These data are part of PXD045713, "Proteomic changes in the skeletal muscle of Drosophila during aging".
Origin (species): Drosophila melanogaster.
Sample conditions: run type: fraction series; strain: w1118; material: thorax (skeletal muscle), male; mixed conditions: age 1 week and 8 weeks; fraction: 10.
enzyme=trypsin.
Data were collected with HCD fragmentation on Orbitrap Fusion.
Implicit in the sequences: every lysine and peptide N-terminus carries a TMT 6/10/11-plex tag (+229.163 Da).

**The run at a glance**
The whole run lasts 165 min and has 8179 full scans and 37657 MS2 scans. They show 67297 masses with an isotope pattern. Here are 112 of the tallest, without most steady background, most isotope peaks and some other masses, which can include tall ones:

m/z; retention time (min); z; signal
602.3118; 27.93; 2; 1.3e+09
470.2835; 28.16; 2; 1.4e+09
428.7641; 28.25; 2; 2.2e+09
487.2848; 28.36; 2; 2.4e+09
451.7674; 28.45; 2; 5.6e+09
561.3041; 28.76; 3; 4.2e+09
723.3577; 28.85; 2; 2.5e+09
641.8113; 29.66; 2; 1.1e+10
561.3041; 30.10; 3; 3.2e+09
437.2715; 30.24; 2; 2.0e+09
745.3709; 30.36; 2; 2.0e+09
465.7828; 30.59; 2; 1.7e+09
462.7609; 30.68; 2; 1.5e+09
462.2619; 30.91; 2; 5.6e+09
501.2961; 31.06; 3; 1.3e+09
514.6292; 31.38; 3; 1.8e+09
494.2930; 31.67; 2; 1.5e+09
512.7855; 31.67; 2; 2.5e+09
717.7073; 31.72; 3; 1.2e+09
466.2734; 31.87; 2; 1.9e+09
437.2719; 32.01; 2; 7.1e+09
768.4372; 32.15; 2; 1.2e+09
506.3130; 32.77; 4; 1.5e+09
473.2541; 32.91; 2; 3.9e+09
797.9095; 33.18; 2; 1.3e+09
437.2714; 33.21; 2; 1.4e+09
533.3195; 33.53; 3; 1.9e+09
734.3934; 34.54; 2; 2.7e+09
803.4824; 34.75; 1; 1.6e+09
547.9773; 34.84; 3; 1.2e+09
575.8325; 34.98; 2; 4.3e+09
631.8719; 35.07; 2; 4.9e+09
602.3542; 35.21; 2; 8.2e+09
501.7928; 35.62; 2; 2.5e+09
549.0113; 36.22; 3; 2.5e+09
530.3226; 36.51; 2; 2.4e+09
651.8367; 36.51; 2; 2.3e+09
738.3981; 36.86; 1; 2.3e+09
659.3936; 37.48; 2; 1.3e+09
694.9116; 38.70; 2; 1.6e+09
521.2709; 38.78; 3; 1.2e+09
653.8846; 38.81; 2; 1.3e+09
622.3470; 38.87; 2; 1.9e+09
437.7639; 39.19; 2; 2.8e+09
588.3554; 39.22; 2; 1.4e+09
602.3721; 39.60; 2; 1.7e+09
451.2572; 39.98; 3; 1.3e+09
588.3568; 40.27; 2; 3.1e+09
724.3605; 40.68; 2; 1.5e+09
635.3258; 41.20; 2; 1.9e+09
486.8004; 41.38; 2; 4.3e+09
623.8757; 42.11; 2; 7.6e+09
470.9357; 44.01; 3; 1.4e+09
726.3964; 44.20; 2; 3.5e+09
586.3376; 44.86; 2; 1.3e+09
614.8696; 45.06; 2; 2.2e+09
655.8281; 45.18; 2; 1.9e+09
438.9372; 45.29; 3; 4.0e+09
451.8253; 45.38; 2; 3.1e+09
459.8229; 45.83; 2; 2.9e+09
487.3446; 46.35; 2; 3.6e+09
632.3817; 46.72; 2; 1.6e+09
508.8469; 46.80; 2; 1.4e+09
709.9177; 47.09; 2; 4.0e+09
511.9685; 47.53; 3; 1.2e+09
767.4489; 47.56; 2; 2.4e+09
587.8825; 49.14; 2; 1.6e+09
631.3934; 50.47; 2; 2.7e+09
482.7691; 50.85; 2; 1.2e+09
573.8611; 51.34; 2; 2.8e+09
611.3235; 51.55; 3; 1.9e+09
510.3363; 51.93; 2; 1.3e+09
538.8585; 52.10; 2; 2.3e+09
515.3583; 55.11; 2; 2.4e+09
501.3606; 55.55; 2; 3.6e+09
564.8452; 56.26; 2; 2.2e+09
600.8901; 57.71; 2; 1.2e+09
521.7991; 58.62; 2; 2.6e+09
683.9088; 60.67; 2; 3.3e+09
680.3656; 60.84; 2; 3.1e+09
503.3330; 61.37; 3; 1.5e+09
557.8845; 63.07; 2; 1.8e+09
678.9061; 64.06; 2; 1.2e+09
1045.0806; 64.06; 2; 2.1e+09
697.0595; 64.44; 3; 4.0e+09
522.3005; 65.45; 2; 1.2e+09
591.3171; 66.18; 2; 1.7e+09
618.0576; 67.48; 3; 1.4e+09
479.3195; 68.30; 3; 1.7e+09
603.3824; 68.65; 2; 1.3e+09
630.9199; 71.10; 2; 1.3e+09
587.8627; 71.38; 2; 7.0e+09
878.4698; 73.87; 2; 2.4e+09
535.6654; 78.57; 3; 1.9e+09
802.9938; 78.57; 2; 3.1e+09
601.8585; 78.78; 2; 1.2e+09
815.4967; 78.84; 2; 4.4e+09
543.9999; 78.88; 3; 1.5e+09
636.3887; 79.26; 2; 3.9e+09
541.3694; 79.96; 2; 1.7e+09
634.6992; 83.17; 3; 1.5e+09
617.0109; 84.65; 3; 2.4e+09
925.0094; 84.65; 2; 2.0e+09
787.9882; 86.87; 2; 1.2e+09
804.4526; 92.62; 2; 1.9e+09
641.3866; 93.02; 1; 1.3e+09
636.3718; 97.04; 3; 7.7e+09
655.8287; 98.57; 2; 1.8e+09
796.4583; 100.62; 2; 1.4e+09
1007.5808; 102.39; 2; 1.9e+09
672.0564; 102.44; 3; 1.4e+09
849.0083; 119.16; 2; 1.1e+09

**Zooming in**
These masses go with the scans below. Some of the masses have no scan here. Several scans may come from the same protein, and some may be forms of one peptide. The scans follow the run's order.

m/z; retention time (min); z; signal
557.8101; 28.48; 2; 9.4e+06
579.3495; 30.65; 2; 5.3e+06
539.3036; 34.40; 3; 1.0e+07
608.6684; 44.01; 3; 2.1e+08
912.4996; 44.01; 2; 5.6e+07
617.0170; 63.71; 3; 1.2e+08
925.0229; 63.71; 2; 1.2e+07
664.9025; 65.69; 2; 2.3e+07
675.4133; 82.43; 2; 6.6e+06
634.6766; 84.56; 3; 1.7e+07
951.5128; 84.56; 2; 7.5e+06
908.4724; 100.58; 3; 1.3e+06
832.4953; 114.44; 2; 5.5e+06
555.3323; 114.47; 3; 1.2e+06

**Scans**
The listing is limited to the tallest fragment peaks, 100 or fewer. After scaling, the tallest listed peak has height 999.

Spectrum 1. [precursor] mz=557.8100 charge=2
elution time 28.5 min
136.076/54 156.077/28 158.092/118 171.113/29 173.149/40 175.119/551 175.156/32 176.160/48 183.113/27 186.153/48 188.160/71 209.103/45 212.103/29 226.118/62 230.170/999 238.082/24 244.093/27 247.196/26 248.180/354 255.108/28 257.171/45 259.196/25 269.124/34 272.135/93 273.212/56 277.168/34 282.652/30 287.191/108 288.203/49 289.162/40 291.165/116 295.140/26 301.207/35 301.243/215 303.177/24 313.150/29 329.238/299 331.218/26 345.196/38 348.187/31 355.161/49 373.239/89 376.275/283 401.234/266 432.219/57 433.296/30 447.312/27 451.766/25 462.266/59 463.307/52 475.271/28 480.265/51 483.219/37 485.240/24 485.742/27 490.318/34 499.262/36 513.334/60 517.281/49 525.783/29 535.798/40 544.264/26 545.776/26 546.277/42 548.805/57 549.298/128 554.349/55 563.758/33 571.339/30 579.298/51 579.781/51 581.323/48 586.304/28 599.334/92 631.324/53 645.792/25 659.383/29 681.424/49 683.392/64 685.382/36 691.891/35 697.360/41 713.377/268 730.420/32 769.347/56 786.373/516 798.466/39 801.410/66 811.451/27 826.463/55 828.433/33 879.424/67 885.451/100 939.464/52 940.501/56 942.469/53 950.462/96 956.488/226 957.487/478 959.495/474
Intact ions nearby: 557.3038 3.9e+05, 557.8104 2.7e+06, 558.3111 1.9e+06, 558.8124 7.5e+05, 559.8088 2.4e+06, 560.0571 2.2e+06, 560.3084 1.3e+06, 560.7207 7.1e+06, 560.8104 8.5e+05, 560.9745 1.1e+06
Annotation: [(158.09, "y1-NH3"), (175.12, "y1"), (230.17, "whole tag"), (259.20, "a1"), (272.14, "y2-NH3"), (287.19, "b1"), (289.16, "y2"), (295.14, "int(NPT-H2O)"), (313.15, "int(NPT)"), (373.24, "a2"), (401.23, "b2"), (499.26, "y4-NH3"), (548.81, "prec-H2O^2"), (549.30, "prec-NH3^2"), (571.34, "a4"), (581.32, "b4-H2O"), (599.33, "b4"), (685.38, "a5"), (697.36, "y6-NH3"), (713.38, "b5"), (798.47, "a6"), (826.46, "b6"), (828.43, "y7"), (940.50, "b7")]
Peptide call: GNPTNLNR
Confidence: fair, 80%
Alternatives: none

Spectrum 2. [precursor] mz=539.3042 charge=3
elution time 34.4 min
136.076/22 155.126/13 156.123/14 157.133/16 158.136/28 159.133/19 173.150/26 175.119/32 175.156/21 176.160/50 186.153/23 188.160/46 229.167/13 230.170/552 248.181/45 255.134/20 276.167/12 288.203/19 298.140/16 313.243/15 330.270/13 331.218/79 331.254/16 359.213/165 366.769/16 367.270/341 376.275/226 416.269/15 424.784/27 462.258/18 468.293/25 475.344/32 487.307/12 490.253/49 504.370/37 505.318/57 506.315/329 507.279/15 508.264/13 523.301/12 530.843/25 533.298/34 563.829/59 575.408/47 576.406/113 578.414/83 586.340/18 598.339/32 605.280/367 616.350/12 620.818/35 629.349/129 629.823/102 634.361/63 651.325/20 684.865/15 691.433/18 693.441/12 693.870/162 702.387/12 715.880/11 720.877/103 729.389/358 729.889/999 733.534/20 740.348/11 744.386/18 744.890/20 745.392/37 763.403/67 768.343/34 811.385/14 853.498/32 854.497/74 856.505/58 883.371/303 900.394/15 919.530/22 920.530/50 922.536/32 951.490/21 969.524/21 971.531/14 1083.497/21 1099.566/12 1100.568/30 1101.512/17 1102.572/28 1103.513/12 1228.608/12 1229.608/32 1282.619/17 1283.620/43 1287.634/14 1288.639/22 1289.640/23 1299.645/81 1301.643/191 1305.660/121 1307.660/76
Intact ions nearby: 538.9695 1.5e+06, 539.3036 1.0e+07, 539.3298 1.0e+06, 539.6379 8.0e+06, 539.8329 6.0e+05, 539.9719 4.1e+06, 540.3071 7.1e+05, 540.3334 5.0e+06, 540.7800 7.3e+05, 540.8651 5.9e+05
Annotation: [(136.08, "immonium Y"), (230.17, "whole tag"), (331.22, "a1"), (359.21, "b1"), (367.27, "y2^2"), (376.28, "y1"), (416.27, "y3-NH3^2"), (424.78, "y3^2"), (462.26, "a2"), (490.25, "b2"), (506.32, "y4^2"), (533.30, "prec-H2O^3"), (563.83, "y5^2"), (605.28, "b3"), (620.82, "b6^2"), (629.35, "y6^2"), (733.53, "y2"), (740.35, "a4"), (768.34, "b4"), (883.37, "b5")]
Peptide call: EMDYDKK
Confidence: firm, 99%
Alternatives: none

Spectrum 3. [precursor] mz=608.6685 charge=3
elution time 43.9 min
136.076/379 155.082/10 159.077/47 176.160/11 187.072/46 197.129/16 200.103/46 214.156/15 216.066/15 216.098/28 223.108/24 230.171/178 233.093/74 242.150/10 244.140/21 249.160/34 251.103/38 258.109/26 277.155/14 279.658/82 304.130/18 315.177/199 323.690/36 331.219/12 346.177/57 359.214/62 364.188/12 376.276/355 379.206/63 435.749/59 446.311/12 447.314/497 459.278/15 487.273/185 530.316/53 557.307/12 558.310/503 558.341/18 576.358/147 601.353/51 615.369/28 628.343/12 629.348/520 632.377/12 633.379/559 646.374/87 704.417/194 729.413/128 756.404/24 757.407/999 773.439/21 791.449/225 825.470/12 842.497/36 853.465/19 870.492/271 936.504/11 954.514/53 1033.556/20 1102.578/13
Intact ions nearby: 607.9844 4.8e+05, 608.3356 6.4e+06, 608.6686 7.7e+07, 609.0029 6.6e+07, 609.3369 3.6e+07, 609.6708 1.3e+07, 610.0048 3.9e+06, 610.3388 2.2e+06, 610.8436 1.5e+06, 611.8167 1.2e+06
Annotation: [(136.08, "immonium Y"), (159.08, "int(SA)"), (187.07, "int(GE)"), (200.10, "int(QA)"), (214.16, "int(QL-CO)"), (216.10, "int(SAG)"), (223.11, "int(YS-CO)"), (230.17, "whole tag"), (233.09, "int(YS-H2O)"), (242.15, "int(QL)"), (249.16, "int(LY-CO)"), (251.10, "int(YS)"), (258.11, "int(AGE)"), (277.16, "int(LY)"), (331.22, "a1"), (346.18, "int(LYS-H2O)"), (359.21, "b1"), (364.19, "int(LYS)"), (376.28, "y1"), (447.31, "y2"), (459.28, "a2"), (487.27, "b2"), (530.32, "a3"), (558.31, "b3"), (558.34, "y3-H2O"), (576.36, "y3"), (601.35, "a4"), (615.37, "y4-H2O"), (629.35, "b4"), (633.38, "y4"), (704.42, "y5"), (729.41, "a5"), (757.41, "b5"), (773.44, "y6-H2O"), (791.45, "y6"), (842.50, "a6"), (853.47, "b6-NH3"), (870.49, "b6"), (936.50, "y7-H2O"), (954.51, "y7"), (1033.56, "b7"), (1102.58, "b8-H2O")]
Peptide call: EQAAQLYSAGEAK
Confidence: firm, 99%
Alternatives: none

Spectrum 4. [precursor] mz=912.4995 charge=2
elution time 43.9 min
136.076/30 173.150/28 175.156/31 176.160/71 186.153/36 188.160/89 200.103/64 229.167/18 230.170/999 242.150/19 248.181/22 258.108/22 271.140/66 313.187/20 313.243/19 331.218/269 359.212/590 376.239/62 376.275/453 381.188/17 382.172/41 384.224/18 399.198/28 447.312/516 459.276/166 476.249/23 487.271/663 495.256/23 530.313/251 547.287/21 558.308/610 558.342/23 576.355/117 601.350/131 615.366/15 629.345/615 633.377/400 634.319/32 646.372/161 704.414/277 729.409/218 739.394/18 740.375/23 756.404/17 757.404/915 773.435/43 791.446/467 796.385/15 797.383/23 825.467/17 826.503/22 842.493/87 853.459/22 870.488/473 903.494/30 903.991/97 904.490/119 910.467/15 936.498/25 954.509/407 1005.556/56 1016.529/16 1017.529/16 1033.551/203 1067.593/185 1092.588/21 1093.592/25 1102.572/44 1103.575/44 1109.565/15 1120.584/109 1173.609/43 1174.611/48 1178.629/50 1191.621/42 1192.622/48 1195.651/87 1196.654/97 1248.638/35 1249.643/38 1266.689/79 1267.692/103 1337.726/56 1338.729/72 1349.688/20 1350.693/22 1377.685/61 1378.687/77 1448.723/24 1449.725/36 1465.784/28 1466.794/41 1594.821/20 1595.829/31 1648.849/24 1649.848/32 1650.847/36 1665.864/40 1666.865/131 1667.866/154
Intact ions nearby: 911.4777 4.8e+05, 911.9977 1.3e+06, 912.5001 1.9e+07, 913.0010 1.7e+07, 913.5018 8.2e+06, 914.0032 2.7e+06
The same neutral mass as scan 3, at another charge and at about the same time. The peaks in common include that scan's b7, y1, y2, y3, y4, y5, y6 and y7.
Annotation: [(136.08, "immonium Y"), (200.10, "int(QA)"), (230.17, "whole tag"), (242.15, "int(QL)"), (258.11, "int(AGE)"), (271.14, "int(QAA)"), (313.19, "int(AQL)"), (331.22, "a1"), (359.21, "b1"), (376.28, "y1"), (384.22, "int(AAQL)"), (399.20, "int(QAAQ)"), (447.31, "y2"), (459.28, "a2"), (476.25, "int(AQLY)"), (487.27, "b2"), (530.31, "a3"), (558.31, "b3"), (558.34, "y3-H2O"), (576.36, "y3"), (601.35, "a4"), (615.37, "y4-H2O"), (629.35, "b4"), (633.38, "y4"), (704.41, "y5"), (729.41, "a5"), (739.39, "b5-H2O"), (740.38, "b5-NH3"), (757.40, "b5"), (773.44, "y6-H2O"), (791.45, "y6"), (842.49, "a6"), (853.46, "b6-NH3"), (870.49, "b6"), (903.49, "prec-H2O^2"), (903.99, "prec-NH3^2"), (904.49, "prec-NH3^2 iso1"), (936.50, "y7-H2O"), (954.51, "y7"), (1005.56, "a7"), (1016.53, "b7-NH3"), (1017.53, "b7-NH3 iso1"), (1033.55, "b7"), (1067.59, "y8"), (1092.59, "a8"), (1093.59, "a8 iso1"), (1102.57, "b8-H2O"), (1103.58, "b8-H2O iso1"), (1120.58, "b8"), (1173.61, "b9-H2O"), (1174.61, "b9-H2O iso1"), (1178.63, "y9-NH3"), (1191.62, "b9"), (1192.62, "b9 iso1"), (1195.65, "y9"), (1196.65, "y9 iso1"), (1248.64, "b10"), (1249.64, "b10 iso1"), (1266.69, "y10"), (1267.69, "y10 iso1"), (1337.73, "y11"), (1338.73, "y11 iso1"), (1349.69, "a11"), (1350.69, "a11 iso1"), (1377.69, "b11"), (1378.69, "b11 iso1"), (1448.72, "b12"), (1449.73, "b12 iso1"), (1465.78, "y12"), (1466.79, "y12 iso1")]
Peptide call: EQAAQLYSAGEAK
Confidence: firm, 99%
Alternatives: none

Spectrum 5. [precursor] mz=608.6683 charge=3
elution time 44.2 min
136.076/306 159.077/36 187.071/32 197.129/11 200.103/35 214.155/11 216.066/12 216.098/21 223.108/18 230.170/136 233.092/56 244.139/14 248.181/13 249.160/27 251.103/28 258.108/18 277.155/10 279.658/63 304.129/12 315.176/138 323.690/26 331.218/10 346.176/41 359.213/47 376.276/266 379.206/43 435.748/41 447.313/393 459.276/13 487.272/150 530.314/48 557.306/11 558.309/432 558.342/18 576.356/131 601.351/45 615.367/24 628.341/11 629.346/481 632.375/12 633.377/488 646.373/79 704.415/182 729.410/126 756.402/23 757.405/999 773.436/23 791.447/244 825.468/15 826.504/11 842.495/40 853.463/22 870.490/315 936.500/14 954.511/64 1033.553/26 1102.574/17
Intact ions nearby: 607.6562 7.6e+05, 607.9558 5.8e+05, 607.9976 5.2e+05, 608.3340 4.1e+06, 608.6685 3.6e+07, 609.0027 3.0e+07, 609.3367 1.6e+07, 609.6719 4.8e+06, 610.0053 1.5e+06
The same precursor as scan 3 and at about the same time. Recurring here: scan 3's b7, y1, y2, y3, y4, y5, y6 and y7.
Annotation: [(136.08, "immonium Y"), (159.08, "int(SA)"), (187.07, "int(GE)"), (200.10, "int(QA)"), (216.10, "int(SAG)"), (223.11, "int(YS-CO)"), (230.17, "whole tag"), (233.09, "int(YS-H2O)"), (249.16, "int(LY-CO)"), (251.10, "int(YS)"), (258.11, "int(AGE)"), (277.16, "int(LY)"), (331.22, "a1"), (359.21, "b1"), (376.28, "y1"), (447.31, "y2"), (459.28, "a2"), (487.27, "b2"), (530.31, "a3"), (558.31, "b3"), (558.34, "y3-H2O"), (576.36, "y3"), (601.35, "a4"), (615.37, "y4-H2O"), (629.35, "b4"), (633.38, "y4"), (704.42, "y5"), (729.41, "a5"), (757.41, "b5"), (773.44, "y6-H2O"), (791.45, "y6"), (842.50, "a6"), (853.46, "b6-NH3"), (870.49, "b6"), (936.50, "y7-H2O"), (954.51, "y7"), (1033.55, "b7"), (1102.57, "b8-H2O")]
Peptide call: EQAAQLYSAGEAK
Confidence: firm, 99%
Alternatives: none

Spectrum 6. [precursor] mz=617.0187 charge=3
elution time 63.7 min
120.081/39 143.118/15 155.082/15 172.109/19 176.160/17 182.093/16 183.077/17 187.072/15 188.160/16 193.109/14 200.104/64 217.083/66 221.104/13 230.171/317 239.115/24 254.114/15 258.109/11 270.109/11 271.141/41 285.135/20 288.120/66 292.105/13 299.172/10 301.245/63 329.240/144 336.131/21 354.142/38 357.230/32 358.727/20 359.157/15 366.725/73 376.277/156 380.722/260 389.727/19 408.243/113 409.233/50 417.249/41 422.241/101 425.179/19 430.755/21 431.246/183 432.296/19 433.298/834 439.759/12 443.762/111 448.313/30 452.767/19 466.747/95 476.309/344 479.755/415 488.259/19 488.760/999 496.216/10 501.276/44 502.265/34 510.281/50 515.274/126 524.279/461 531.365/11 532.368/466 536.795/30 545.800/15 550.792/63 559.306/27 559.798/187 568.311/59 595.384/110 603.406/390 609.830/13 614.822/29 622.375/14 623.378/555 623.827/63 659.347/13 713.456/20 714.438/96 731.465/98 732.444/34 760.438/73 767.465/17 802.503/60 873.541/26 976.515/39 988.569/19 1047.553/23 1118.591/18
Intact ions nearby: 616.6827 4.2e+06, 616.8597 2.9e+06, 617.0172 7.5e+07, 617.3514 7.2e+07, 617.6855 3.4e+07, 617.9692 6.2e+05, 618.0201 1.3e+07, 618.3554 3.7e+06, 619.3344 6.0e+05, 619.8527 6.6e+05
Annotation: [(120.08, "immonium F"), (172.11, "int(AQ-CO)"), (187.07, "int(DA)"), (200.10, "int(AQ)"), (217.08, "int(TD)"), (221.10, "int(HT-H2O)"), (230.17, "whole tag"), (239.12, "int(HT)"), (258.11, "int(DAA)"), (270.11, "int(TDA-H2O)"), (271.14, "int(AAQ)"), (285.14, "int(FH)"), (288.12, "int(TDA)"), (299.17, "int(QAV)"), (301.25, "a1"), (329.24, "b1"), (336.13, "int(HTD-H2O)"), (354.14, "int(HTD)"), (359.16, "int(TDAA)"), (376.28, "y1"), (380.72, "b4^2"), (422.24, "b5-H2O^2"), (425.18, "int(HTDA)"), (431.25, "b5^2"), (433.30, "y2"), (448.31, "a2"), (476.31, "b2"), (479.76, "b6-H2O^2"), (488.76, "b6^2"), (515.27, "b7-H2O^2"), (524.28, "b7^2"), (532.37, "y3"), (536.80, "y9-NH3^2"), (550.79, "b8-H2O^2"), (559.80, "b8^2"), (595.38, "a3"), (603.41, "y4"), (614.82, "b9-H2O^2"), (623.38, "b3"), (623.83, "b9^2"), (659.35, "b10^2"), (714.44, "y5-NH3"), (731.47, "y5"), (732.44, "a4"), (760.44, "b4"), (802.50, "y6"), (873.54, "y7"), (976.52, "b6"), (988.57, "y8"), (1047.55, "b7"), (1118.59, "b8")]
Peptide call: VFFHTDAAQAVGK
Confidence: firm, 99%
Alternatives: none

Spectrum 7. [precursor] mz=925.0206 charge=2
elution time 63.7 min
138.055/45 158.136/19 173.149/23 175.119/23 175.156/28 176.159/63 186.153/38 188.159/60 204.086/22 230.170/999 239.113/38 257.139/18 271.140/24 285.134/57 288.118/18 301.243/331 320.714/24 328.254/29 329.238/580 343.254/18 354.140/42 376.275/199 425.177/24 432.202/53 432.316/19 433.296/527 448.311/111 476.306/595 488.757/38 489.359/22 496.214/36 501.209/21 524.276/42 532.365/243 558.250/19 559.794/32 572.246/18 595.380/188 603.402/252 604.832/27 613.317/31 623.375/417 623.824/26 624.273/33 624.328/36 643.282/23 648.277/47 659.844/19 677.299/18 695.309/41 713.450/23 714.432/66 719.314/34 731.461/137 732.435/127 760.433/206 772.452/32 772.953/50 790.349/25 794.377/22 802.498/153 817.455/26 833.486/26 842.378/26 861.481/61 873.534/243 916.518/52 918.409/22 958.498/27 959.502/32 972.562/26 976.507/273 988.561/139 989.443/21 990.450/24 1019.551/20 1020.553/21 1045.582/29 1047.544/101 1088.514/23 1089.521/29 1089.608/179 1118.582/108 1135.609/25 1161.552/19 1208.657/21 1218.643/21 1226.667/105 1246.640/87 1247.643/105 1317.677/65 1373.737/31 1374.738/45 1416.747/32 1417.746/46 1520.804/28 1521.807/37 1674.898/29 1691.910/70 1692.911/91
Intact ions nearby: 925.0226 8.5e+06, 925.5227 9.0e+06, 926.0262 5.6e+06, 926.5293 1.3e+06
Same neutral mass as scan 6, at another charge and at about the same time. The peaks in common include that scan's y1, y2, y3, y4, y5, y6, y7 and y8.
Annotation: [(230.17, "whole tag"), (239.11, "int(HT)"), (257.14, "int(FH-CO)"), (271.14, "int(AAQ)"), (285.13, "int(FH)"), (288.12, "int(TDA)"), (301.24, "a1"), (329.24, "b1"), (354.14, "int(HTD)"), (376.28, "y1"), (425.18, "int(HTDA)"), (432.20, "int(FFH)"), (433.30, "y2"), (448.31, "a2"), (476.31, "b2"), (488.76, "b6^2"), (501.21, "int(FHTD)"), (524.28, "b7^2"), (532.37, "y3"), (559.79, "b8^2"), (595.38, "a3"), (603.40, "y4"), (604.83, "y10-H2O^2"), (623.38, "b3"), (623.82, "b9^2"), (624.33, "b9^2 iso1"), (714.43, "y5-NH3"), (731.46, "y5"), (732.44, "a4"), (760.43, "b4"), (802.50, "y6"), (833.49, "a5"), (861.48, "b5"), (873.53, "y7"), (958.50, "b6-H2O"), (959.50, "b6-H2O iso1"), (976.51, "b6"), (988.56, "y8"), (1019.55, "a7"), (1020.55, "a7 iso1"), (1047.54, "b7"), (1089.61, "y9"), (1118.58, "b8"), (1208.66, "y10-H2O"), (1218.64, "a9"), (1226.67, "y10"), (1246.64, "b9"), (1247.64, "b9 iso1"), (1317.68, "b10"), (1373.74, "y11"), (1374.74, "y11 iso1"), (1416.75, "b11"), (1417.75, "b11 iso1"), (1520.80, "y12"), (1521.81, "y12 iso1")]
Peptide call: VFFHTDAAQAVGK
Confidence: firm, 99%
Alternatives: none

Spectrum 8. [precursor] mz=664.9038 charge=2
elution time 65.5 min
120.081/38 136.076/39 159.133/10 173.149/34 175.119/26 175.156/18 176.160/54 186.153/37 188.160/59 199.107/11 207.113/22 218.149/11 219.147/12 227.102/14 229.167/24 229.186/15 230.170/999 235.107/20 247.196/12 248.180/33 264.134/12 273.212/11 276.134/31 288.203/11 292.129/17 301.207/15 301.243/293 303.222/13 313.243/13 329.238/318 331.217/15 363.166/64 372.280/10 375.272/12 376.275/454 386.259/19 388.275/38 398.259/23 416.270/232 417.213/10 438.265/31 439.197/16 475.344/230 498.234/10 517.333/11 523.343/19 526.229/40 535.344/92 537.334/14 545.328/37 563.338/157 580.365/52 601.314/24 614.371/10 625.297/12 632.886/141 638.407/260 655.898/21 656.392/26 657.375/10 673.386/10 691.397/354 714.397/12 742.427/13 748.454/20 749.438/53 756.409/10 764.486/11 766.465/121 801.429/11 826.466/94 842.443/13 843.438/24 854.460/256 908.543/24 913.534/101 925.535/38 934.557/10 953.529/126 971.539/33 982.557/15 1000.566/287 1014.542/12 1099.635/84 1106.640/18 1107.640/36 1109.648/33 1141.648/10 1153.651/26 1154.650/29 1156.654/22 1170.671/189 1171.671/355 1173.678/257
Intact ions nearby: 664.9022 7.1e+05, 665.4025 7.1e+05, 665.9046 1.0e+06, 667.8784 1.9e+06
Annotation: [(120.08, "immonium F"), (136.08, "immonium Y"), (207.11, "int(SF-CO)"), (230.17, "whole tag"), (235.11, "int(SF)"), (264.13, "int(QY-CO)"), (276.13, "int(FQ)"), (292.13, "int(QY)"), (301.24, "a1"), (329.24, "b1"), (363.17, "int(SFQ)"), (376.28, "y1"), (388.28, "a2"), (398.26, "b2-H2O"), (416.27, "b2"), (439.20, "int(FQY)"), (475.34, "y2"), (526.23, "int(SFQY)"), (535.34, "a3"), (545.33, "b3-H2O"), (563.34, "b3"), (638.41, "y3"), (655.90, "prec-H2O^2"), (656.39, "prec-NH3^2"), (673.39, "b4-H2O"), (691.40, "b4"), (748.45, "y4-H2O"), (749.44, "y4-NH3"), (766.47, "y4"), (826.47, "a5"), (854.46, "b5"), (913.53, "y5"), (925.54, "a6"), (953.53, "b6"), (982.56, "y6-H2O"), (1000.57, "y6")]
Peptide call: VSFQYVK
Confidence: firm, 99%
Alternatives: none

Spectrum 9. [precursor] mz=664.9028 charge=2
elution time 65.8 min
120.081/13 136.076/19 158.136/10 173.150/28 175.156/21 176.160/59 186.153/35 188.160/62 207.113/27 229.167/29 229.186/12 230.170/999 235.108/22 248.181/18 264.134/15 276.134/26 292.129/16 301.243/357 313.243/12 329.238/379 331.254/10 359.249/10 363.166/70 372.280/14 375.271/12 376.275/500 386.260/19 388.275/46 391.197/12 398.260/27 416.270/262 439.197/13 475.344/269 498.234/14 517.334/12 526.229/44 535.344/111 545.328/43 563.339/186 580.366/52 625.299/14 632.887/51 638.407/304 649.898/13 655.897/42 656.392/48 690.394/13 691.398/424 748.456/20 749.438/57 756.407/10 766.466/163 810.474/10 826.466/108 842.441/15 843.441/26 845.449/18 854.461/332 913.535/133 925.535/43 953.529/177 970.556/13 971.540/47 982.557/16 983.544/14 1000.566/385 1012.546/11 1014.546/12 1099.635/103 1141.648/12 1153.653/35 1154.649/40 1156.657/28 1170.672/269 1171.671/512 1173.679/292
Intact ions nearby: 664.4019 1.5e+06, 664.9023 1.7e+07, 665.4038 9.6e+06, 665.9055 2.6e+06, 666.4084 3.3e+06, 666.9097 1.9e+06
Same precursor as scan 8 and at about the same time. Shared peaks include that scan's b5, b6, y1, y2, y3, y4, y5 and y6.
Annotation: [(120.08, "immonium F"), (136.08, "immonium Y"), (207.11, "int(SF-CO)"), (230.17, "whole tag"), (235.11, "int(SF)"), (264.13, "int(QY-CO)"), (276.13, "int(FQ)"), (292.13, "int(QY)"), (301.24, "a1"), (329.24, "b1"), (359.25, "y1-NH3"), (363.17, "int(SFQ)"), (376.28, "y1"), (388.28, "a2"), (391.20, "int(QYV)"), (398.26, "b2-H2O"), (416.27, "b2"), (439.20, "int(FQY)"), (475.34, "y2"), (526.23, "int(SFQY)"), (535.34, "a3"), (545.33, "b3-H2O"), (563.34, "b3"), (638.41, "y3"), (655.90, "prec-H2O^2"), (656.39, "prec-NH3^2"), (691.40, "b4"), (748.46, "y4-H2O"), (749.44, "y4-NH3"), (766.47, "y4"), (826.47, "a5"), (854.46, "b5"), (913.54, "y5"), (925.54, "a6"), (953.53, "b6"), (982.56, "y6-H2O"), (983.54, "y6-NH3"), (1000.57, "y6")]
Peptide call: VSFQYVK
Confidence: firm, 99%
Alternatives: none

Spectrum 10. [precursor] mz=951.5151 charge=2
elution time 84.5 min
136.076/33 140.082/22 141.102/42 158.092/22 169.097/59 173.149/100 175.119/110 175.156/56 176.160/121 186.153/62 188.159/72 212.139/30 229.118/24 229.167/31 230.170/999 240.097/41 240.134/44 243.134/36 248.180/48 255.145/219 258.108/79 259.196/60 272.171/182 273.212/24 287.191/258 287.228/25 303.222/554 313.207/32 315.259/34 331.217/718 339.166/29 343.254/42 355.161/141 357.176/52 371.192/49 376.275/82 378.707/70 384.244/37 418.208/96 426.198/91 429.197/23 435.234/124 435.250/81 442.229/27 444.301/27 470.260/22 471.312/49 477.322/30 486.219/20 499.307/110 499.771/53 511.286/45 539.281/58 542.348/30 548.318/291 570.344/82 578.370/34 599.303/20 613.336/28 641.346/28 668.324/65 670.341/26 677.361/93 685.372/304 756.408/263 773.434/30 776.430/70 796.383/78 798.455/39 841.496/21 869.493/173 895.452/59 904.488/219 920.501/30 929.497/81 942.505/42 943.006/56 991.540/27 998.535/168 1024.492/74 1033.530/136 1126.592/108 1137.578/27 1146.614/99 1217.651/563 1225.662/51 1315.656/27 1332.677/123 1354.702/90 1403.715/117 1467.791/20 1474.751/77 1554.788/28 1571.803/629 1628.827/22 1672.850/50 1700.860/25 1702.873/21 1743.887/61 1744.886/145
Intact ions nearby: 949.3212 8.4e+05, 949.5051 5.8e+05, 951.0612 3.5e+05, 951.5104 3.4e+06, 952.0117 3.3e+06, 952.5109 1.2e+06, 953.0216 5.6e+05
Annotation: [(136.08, "immonium Y"), (141.10, "int(PA-CO)"), (158.09, "y1-NH3"), (169.10, "int(PA)"), (175.12, "y1"), (229.12, "int(VE)"), (230.17, "whole tag"), (240.10, "int(EQ-H2O)"), (240.13, "int(PAA)"), (243.13, "int(LE)"), (255.15, "y2-NH3"), (258.11, "int(EQ)"), (272.17, "y2"), (303.22, "a1"), (331.22, "b1"), (339.17, "int(EQV-H2O)"), (355.16, "int(PAAD)"), (357.18, "int(EQV)"), (371.19, "int(LEQ)"), (418.21, "y3-NH3"), (426.20, "int(PAADA)"), (429.20, "int(DALE)"), (435.23, "y3"), (442.23, "int(ALEQ)"), (470.26, "int(LEQV)"), (471.31, "a3"), (486.22, "int(EQVE)"), (499.31, "b3"), (539.28, "int(PAADAL)"), (542.35, "a4"), (548.32, "y4"), (570.34, "b4"), (677.36, "y5"), (685.37, "b5"), (756.41, "b6"), (776.43, "y6"), (841.50, "a7"), (869.49, "b7"), (904.49, "y7"), (942.51, "prec-H2O^2"), (943.01, "prec-NH3^2"), (998.54, "b8"), (1033.53, "y8"), (1126.59, "b9"), (1146.61, "y9"), (1217.65, "y10"), (1225.66, "b10"), (1315.66, "y11-NH3"), (1332.68, "y11"), (1354.70, "b11"), (1403.72, "y12"), (1467.79, "b12"), (1474.75, "y13"), (1554.79, "y14-NH3"), (1571.80, "y14")]
Peptide call: TPAADALEQVEIYPR
Confidence: firm, 99%
Alternatives: none
Probably mixed in: LTTNNFALGYTTK (2+), giving y1 376.28, b2 444.30, y2 477.32, y3 578.37, b5 773.43, y5 798.46, b6 920.50, b7 991.54

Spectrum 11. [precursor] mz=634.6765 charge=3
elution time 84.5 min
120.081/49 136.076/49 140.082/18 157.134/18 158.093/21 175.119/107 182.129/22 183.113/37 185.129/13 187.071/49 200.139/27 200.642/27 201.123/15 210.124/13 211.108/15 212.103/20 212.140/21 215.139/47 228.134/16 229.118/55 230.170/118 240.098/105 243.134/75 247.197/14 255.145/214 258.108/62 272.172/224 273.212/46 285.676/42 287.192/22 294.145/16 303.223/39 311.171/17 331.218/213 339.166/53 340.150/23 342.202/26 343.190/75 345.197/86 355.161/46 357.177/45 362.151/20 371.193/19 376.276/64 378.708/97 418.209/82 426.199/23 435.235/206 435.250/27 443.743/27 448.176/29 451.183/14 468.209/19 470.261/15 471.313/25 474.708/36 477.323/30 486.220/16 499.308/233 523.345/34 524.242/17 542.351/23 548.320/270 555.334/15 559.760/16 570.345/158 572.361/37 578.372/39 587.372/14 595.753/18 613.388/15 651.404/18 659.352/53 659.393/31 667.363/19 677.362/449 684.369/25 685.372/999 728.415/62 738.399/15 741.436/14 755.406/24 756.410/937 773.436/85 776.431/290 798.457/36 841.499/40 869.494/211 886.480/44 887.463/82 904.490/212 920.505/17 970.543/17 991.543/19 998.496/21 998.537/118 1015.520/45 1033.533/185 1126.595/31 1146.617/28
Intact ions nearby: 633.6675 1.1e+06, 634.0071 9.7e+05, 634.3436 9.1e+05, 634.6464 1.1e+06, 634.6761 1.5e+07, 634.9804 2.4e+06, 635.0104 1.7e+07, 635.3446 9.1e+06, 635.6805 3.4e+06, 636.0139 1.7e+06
Same neutral mass as scan 10, at another charge and at about the same time. The peaks in common include that scan's y2, y3, y4, y5, y6, y7, y8 and y9.
Annotation: [(136.08, "immonium Y"), (157.13, "int(AL-CO)"), (158.09, "y1-NH3"), (175.12, "y1"), (185.13, "int(AL)"), (187.07, "int(AD)"), (200.14, "int(QV-CO)"), (201.12, "int(VE-CO)"), (211.11, "int(VE-H2O)"), (215.14, "int(LE-CO)"), (228.13, "int(QV)"), (229.12, "int(VE)"), (230.17, "whole tag"), (240.10, "int(EQ-H2O)"), (243.13, "int(LE)"), (255.15, "y2-NH3"), (258.11, "int(EQ)"), (272.17, "y2"), (303.22, "a1"), (331.22, "b1"), (339.17, "int(EQV-H2O)"), (342.20, "int(VEI)"), (355.16, "int(PAAD)"), (357.18, "int(EQV)"), (371.19, "int(LEQ)"), (418.21, "y3-NH3"), (426.20, "int(PAADA)"), (435.24, "y3"), (443.74, "y7-H2O^2"), (470.26, "int(LEQV)"), (471.31, "a3"), (486.22, "int(EQVE)"), (499.31, "b3"), (542.35, "a4"), (548.32, "y4"), (570.35, "b4"), (659.35, "y5-H2O"), (667.36, "b5-H2O"), (677.36, "y5"), (685.37, "b5"), (728.42, "a6"), (738.40, "b6-H2O"), (756.41, "b6"), (776.43, "y6"), (841.50, "a7"), (869.49, "b7"), (886.48, "y7-H2O"), (887.46, "y7-NH3"), (904.49, "y7"), (970.54, "a8"), (998.54, "b8"), (1015.52, "y8-H2O"), (1033.53, "y8"), (1126.60, "b9"), (1146.62, "y9")]
Peptide call: TPAADALEQVEIYPR
Confidence: firm, 99%
Alternatives: none
Probably mixed in: LTTNNFALGYTTK (3+), giving y1 376.28, y2 477.32, y3 578.37, b4 659.39, y4 741.44, b5 773.44, y5 798.46, b6 920.51, b7 991.54

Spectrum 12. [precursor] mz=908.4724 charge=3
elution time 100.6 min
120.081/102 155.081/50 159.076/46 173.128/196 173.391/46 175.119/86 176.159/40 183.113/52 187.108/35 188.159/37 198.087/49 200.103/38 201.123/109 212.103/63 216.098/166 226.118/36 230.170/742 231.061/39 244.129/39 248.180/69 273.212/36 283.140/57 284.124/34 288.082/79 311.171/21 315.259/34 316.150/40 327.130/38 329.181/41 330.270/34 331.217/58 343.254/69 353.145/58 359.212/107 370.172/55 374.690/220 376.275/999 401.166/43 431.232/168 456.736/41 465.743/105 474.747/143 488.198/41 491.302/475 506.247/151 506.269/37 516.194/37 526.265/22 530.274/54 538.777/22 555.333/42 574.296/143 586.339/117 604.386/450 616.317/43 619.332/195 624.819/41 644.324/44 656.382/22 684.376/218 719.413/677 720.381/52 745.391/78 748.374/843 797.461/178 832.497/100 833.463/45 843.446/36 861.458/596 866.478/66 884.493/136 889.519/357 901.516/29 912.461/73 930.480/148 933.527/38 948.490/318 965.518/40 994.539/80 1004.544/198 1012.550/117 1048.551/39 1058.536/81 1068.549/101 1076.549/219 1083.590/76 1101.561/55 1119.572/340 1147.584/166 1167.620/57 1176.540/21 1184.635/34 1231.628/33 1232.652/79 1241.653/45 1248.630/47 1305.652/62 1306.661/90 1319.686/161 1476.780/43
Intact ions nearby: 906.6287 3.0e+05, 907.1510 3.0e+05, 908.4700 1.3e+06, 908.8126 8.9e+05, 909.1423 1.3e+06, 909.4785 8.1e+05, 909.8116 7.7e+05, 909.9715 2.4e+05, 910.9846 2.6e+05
Annotation: [(159.08, "int(TG)"), (173.13, "int(LS-CO)"), (183.11, "int(LS-H2O)"), (187.11, "int(VS)"), (198.09, "int(SQ-H2O)"), (200.10, "int(QA)"), (201.12, "int(LS)"), (216.10, "int(SQ)"), (226.12, "int(GVS-H2O)"), (230.17, "whole tag"), (231.06, "int(DD)"), (244.13, "int(GVS)"), (288.08, "int(DDG)"), (311.17, "int(LSQ-H2O)"), (316.15, "int(SID)"), (329.18, "int(LSQ)"), (331.22, "a1"), (359.21, "b1"), (376.28, "y1"), (401.17, "int(IDDG)"), (491.30, "y2"), (506.25, "b2"), (555.33, "b3-CH4SO"), (604.39, "y3"), (619.33, "b3"), (684.38, "b4-CH4SO"), (719.41, "y4"), (720.38, "a4"), (748.37, "b4"), (797.46, "b5-CH4SO"), (832.50, "y5"), (833.46, "a5"), (843.45, "b5-H2O"), (861.46, "b5"), (884.49, "b6-CH4SO"), (889.52, "y6"), (930.48, "b6-H2O"), (948.49, "b6"), (1004.54, "y7"), (1012.55, "b7-CH4SO"), (1048.55, "a7"), (1058.54, "b7-H2O"), (1076.55, "b7"), (1083.59, "b8-CH4SO"), (1101.56, "y8-H2O"), (1119.57, "y8"), (1147.58, "b8"), (1184.64, "b9-CH4SO"), (1232.65, "y9"), (1241.65, "b10-CH4SO"), (1248.63, "b9"), (1305.65, "b10"), (1306.66, "b10 iso1"), (1319.69, "y10")]
Peptide call: EM[+15.9949]LELSQATGVSIDDGIDLDK
Confidence: firm, 99%
Alternatives: none

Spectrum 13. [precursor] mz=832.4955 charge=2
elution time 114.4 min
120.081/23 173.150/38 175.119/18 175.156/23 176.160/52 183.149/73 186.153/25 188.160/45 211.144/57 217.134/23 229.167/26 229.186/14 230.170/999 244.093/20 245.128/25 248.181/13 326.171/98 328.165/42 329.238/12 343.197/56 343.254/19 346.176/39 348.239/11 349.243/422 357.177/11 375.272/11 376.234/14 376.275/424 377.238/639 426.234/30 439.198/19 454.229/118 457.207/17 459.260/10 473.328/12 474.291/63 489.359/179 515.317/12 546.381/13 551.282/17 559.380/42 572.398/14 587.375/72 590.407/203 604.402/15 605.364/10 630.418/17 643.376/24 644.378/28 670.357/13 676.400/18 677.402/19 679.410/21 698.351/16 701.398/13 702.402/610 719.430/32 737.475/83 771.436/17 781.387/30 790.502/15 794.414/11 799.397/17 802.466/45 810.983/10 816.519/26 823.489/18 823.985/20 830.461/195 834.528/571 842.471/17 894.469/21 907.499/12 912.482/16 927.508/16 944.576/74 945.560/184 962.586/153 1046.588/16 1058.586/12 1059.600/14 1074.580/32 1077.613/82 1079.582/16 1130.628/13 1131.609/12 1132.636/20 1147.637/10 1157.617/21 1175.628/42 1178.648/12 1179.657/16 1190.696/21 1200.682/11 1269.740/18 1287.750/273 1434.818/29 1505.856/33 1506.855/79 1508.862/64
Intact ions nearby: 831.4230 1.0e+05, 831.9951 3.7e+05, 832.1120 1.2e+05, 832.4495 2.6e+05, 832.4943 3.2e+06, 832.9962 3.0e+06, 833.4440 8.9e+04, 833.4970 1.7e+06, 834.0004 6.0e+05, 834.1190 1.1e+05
Annotation: [(120.08, "immonium F"), (183.15, "int(PL-CO)"), (211.14, "int(PL)"), (217.13, "int(PF-CO)"), (230.17, "whole tag"), (244.09, "int(DQ)"), (245.13, "int(PF)"), (326.17, "int(PLD)"), (328.17, "int(PFT-H2O)"), (346.18, "int(PFT)"), (349.24, "a1"), (357.18, "int(LDQ)"), (376.28, "y1"), (377.24, "b1"), (454.23, "int(PLDQ)"), (459.26, "int(PFTI)"), (474.29, "b2"), (489.36, "y2"), (551.28, "int(PLDQP)"), (559.38, "a3"), (572.40, "y3-H2O"), (587.38, "b3"), (590.41, "y3"), (644.38, "y9^2"), (698.35, "int(PLDQPF)"), (702.40, "b4"), (737.48, "y4"), (802.47, "a5"), (816.52, "y5-H2O"), (823.49, "prec-H2O^2"), (823.99, "prec-NH3^2"), (830.46, "b5"), (834.53, "y5"), (927.51, "b6"), (944.58, "y6-H2O"), (945.56, "y6-NH3"), (962.59, "y6"), (1046.59, "a7"), (1059.60, "y7-H2O"), (1074.58, "b7"), (1077.61, "y7"), (1147.64, "a8"), (1157.62, "b8-H2O"), (1175.63, "b8"), (1190.70, "y8"), (1269.74, "y9-H2O"), (1287.75, "y9")]
Peptide call: FPLDQPFTIK
Confidence: firm, 99%
Alternatives: none
Probably mixed in: VWQQASNSSVVTAIQQIYSR (3+), giving y1 175.12, b2 515.32, b3 643.38, b4 771.44, y6 794.41, b5 842.47, y7 907.50, y9 1079.58, y10 1178.65

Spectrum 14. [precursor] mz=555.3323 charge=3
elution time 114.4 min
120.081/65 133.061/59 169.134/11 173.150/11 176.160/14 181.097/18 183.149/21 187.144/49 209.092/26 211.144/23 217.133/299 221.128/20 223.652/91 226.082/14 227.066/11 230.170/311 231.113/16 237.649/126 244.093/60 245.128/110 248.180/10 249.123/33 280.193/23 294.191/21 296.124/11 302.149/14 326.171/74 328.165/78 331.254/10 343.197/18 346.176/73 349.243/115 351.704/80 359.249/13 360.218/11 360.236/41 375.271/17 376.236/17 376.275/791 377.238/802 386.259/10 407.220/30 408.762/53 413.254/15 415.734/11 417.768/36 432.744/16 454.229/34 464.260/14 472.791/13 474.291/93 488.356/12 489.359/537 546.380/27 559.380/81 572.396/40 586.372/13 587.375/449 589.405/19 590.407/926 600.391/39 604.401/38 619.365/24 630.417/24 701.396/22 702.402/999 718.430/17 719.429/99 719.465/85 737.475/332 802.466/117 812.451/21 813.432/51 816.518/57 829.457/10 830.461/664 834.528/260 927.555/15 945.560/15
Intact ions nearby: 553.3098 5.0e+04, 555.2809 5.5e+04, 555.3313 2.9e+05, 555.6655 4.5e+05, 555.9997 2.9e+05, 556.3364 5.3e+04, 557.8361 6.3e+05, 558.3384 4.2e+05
Same neutral mass as scan 13, at another charge and at about the same time. Shared peaks include scan 13's b3, b4, b5, y1, y2, y3, y4 and y5.
Annotation: [(120.08, "immonium F"), (183.15, "int(PL-CO)"), (211.14, "int(PL)"), (217.13, "int(PF-CO)"), (221.13, "int(FT-CO)"), (230.17, "whole tag"), (231.11, "int(FT-H2O)"), (244.09, "int(DQ)"), (245.13, "int(PF)"), (249.12, "int(FT)"), (326.17, "int(PLD)"), (328.17, "int(PFT-H2O)"), (346.18, "int(PFT)"), (349.24, "a1"), (359.25, "y1-NH3"), (360.24, "y4-H2O^2"), (376.28, "y1"), (377.24, "b1"), (408.76, "y5-H2O^2"), (417.77, "y5^2"), (454.23, "int(PLDQ)"), (472.79, "y6-H2O^2"), (474.29, "b2"), (489.36, "y2"), (559.38, "a3"), (572.40, "y3-H2O"), (587.38, "b3"), (590.41, "y3"), (702.40, "b4"), (719.47, "y4-H2O"), (737.48, "y4"), (802.47, "a5"), (812.45, "b5-H2O"), (813.43, "b5-NH3"), (816.52, "y5-H2O"), (830.46, "b5"), (834.53, "y5"), (945.56, "y6-NH3")]
Peptide call: FPLDQPFTIK
Confidence: firm, 99%
Alternatives: none

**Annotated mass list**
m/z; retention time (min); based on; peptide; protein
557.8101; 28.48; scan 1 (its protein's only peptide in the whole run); GNPTNLNR (uncertain); Mettl3, if the peptide is right (rests on one peptide)
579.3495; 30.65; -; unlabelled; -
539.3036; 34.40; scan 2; EMDYDKK; Nfs1
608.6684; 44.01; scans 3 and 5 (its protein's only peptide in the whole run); EQAAQLYSAGEAK; AnxB10 (rests on one peptide)
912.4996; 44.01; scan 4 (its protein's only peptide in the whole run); EQAAQLYSAGEAK; AnxB10 (rests on one peptide)
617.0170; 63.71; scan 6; VFFHTDAAQAVGK; Nfs1
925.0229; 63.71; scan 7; VFFHTDAAQAVGK; Nfs1
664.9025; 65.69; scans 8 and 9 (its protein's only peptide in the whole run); VSFQYVK; Gnpda (rests on one peptide)
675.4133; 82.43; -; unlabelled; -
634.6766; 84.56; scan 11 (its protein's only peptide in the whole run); TPAADALEQVEIYPR; isoleucine--tRNA ligase (C4XVL0) (rests on one peptide)
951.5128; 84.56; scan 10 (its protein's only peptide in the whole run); TPAADALEQVEIYPR; isoleucine--tRNA ligase (C4XVL0) (rests on one peptide)
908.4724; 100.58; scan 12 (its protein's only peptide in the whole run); EM[+15.9949]LELSQATGVSIDDGIDLDK; JhI-26 (rests on one peptide)
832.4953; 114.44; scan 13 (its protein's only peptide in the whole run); FPLDQPFTIK; aPKC (rests on one peptide)
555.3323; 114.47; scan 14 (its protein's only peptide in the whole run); FPLDQPFTIK; aPKC (rests on one peptide)

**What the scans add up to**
- Scans 2, 6 and 7: 2 peptides of Cysteine desulfurase, mitochondrial (Nfs1, Q9VKD3). These scans cover residues 232-244 and 319-325 of its 462 residues.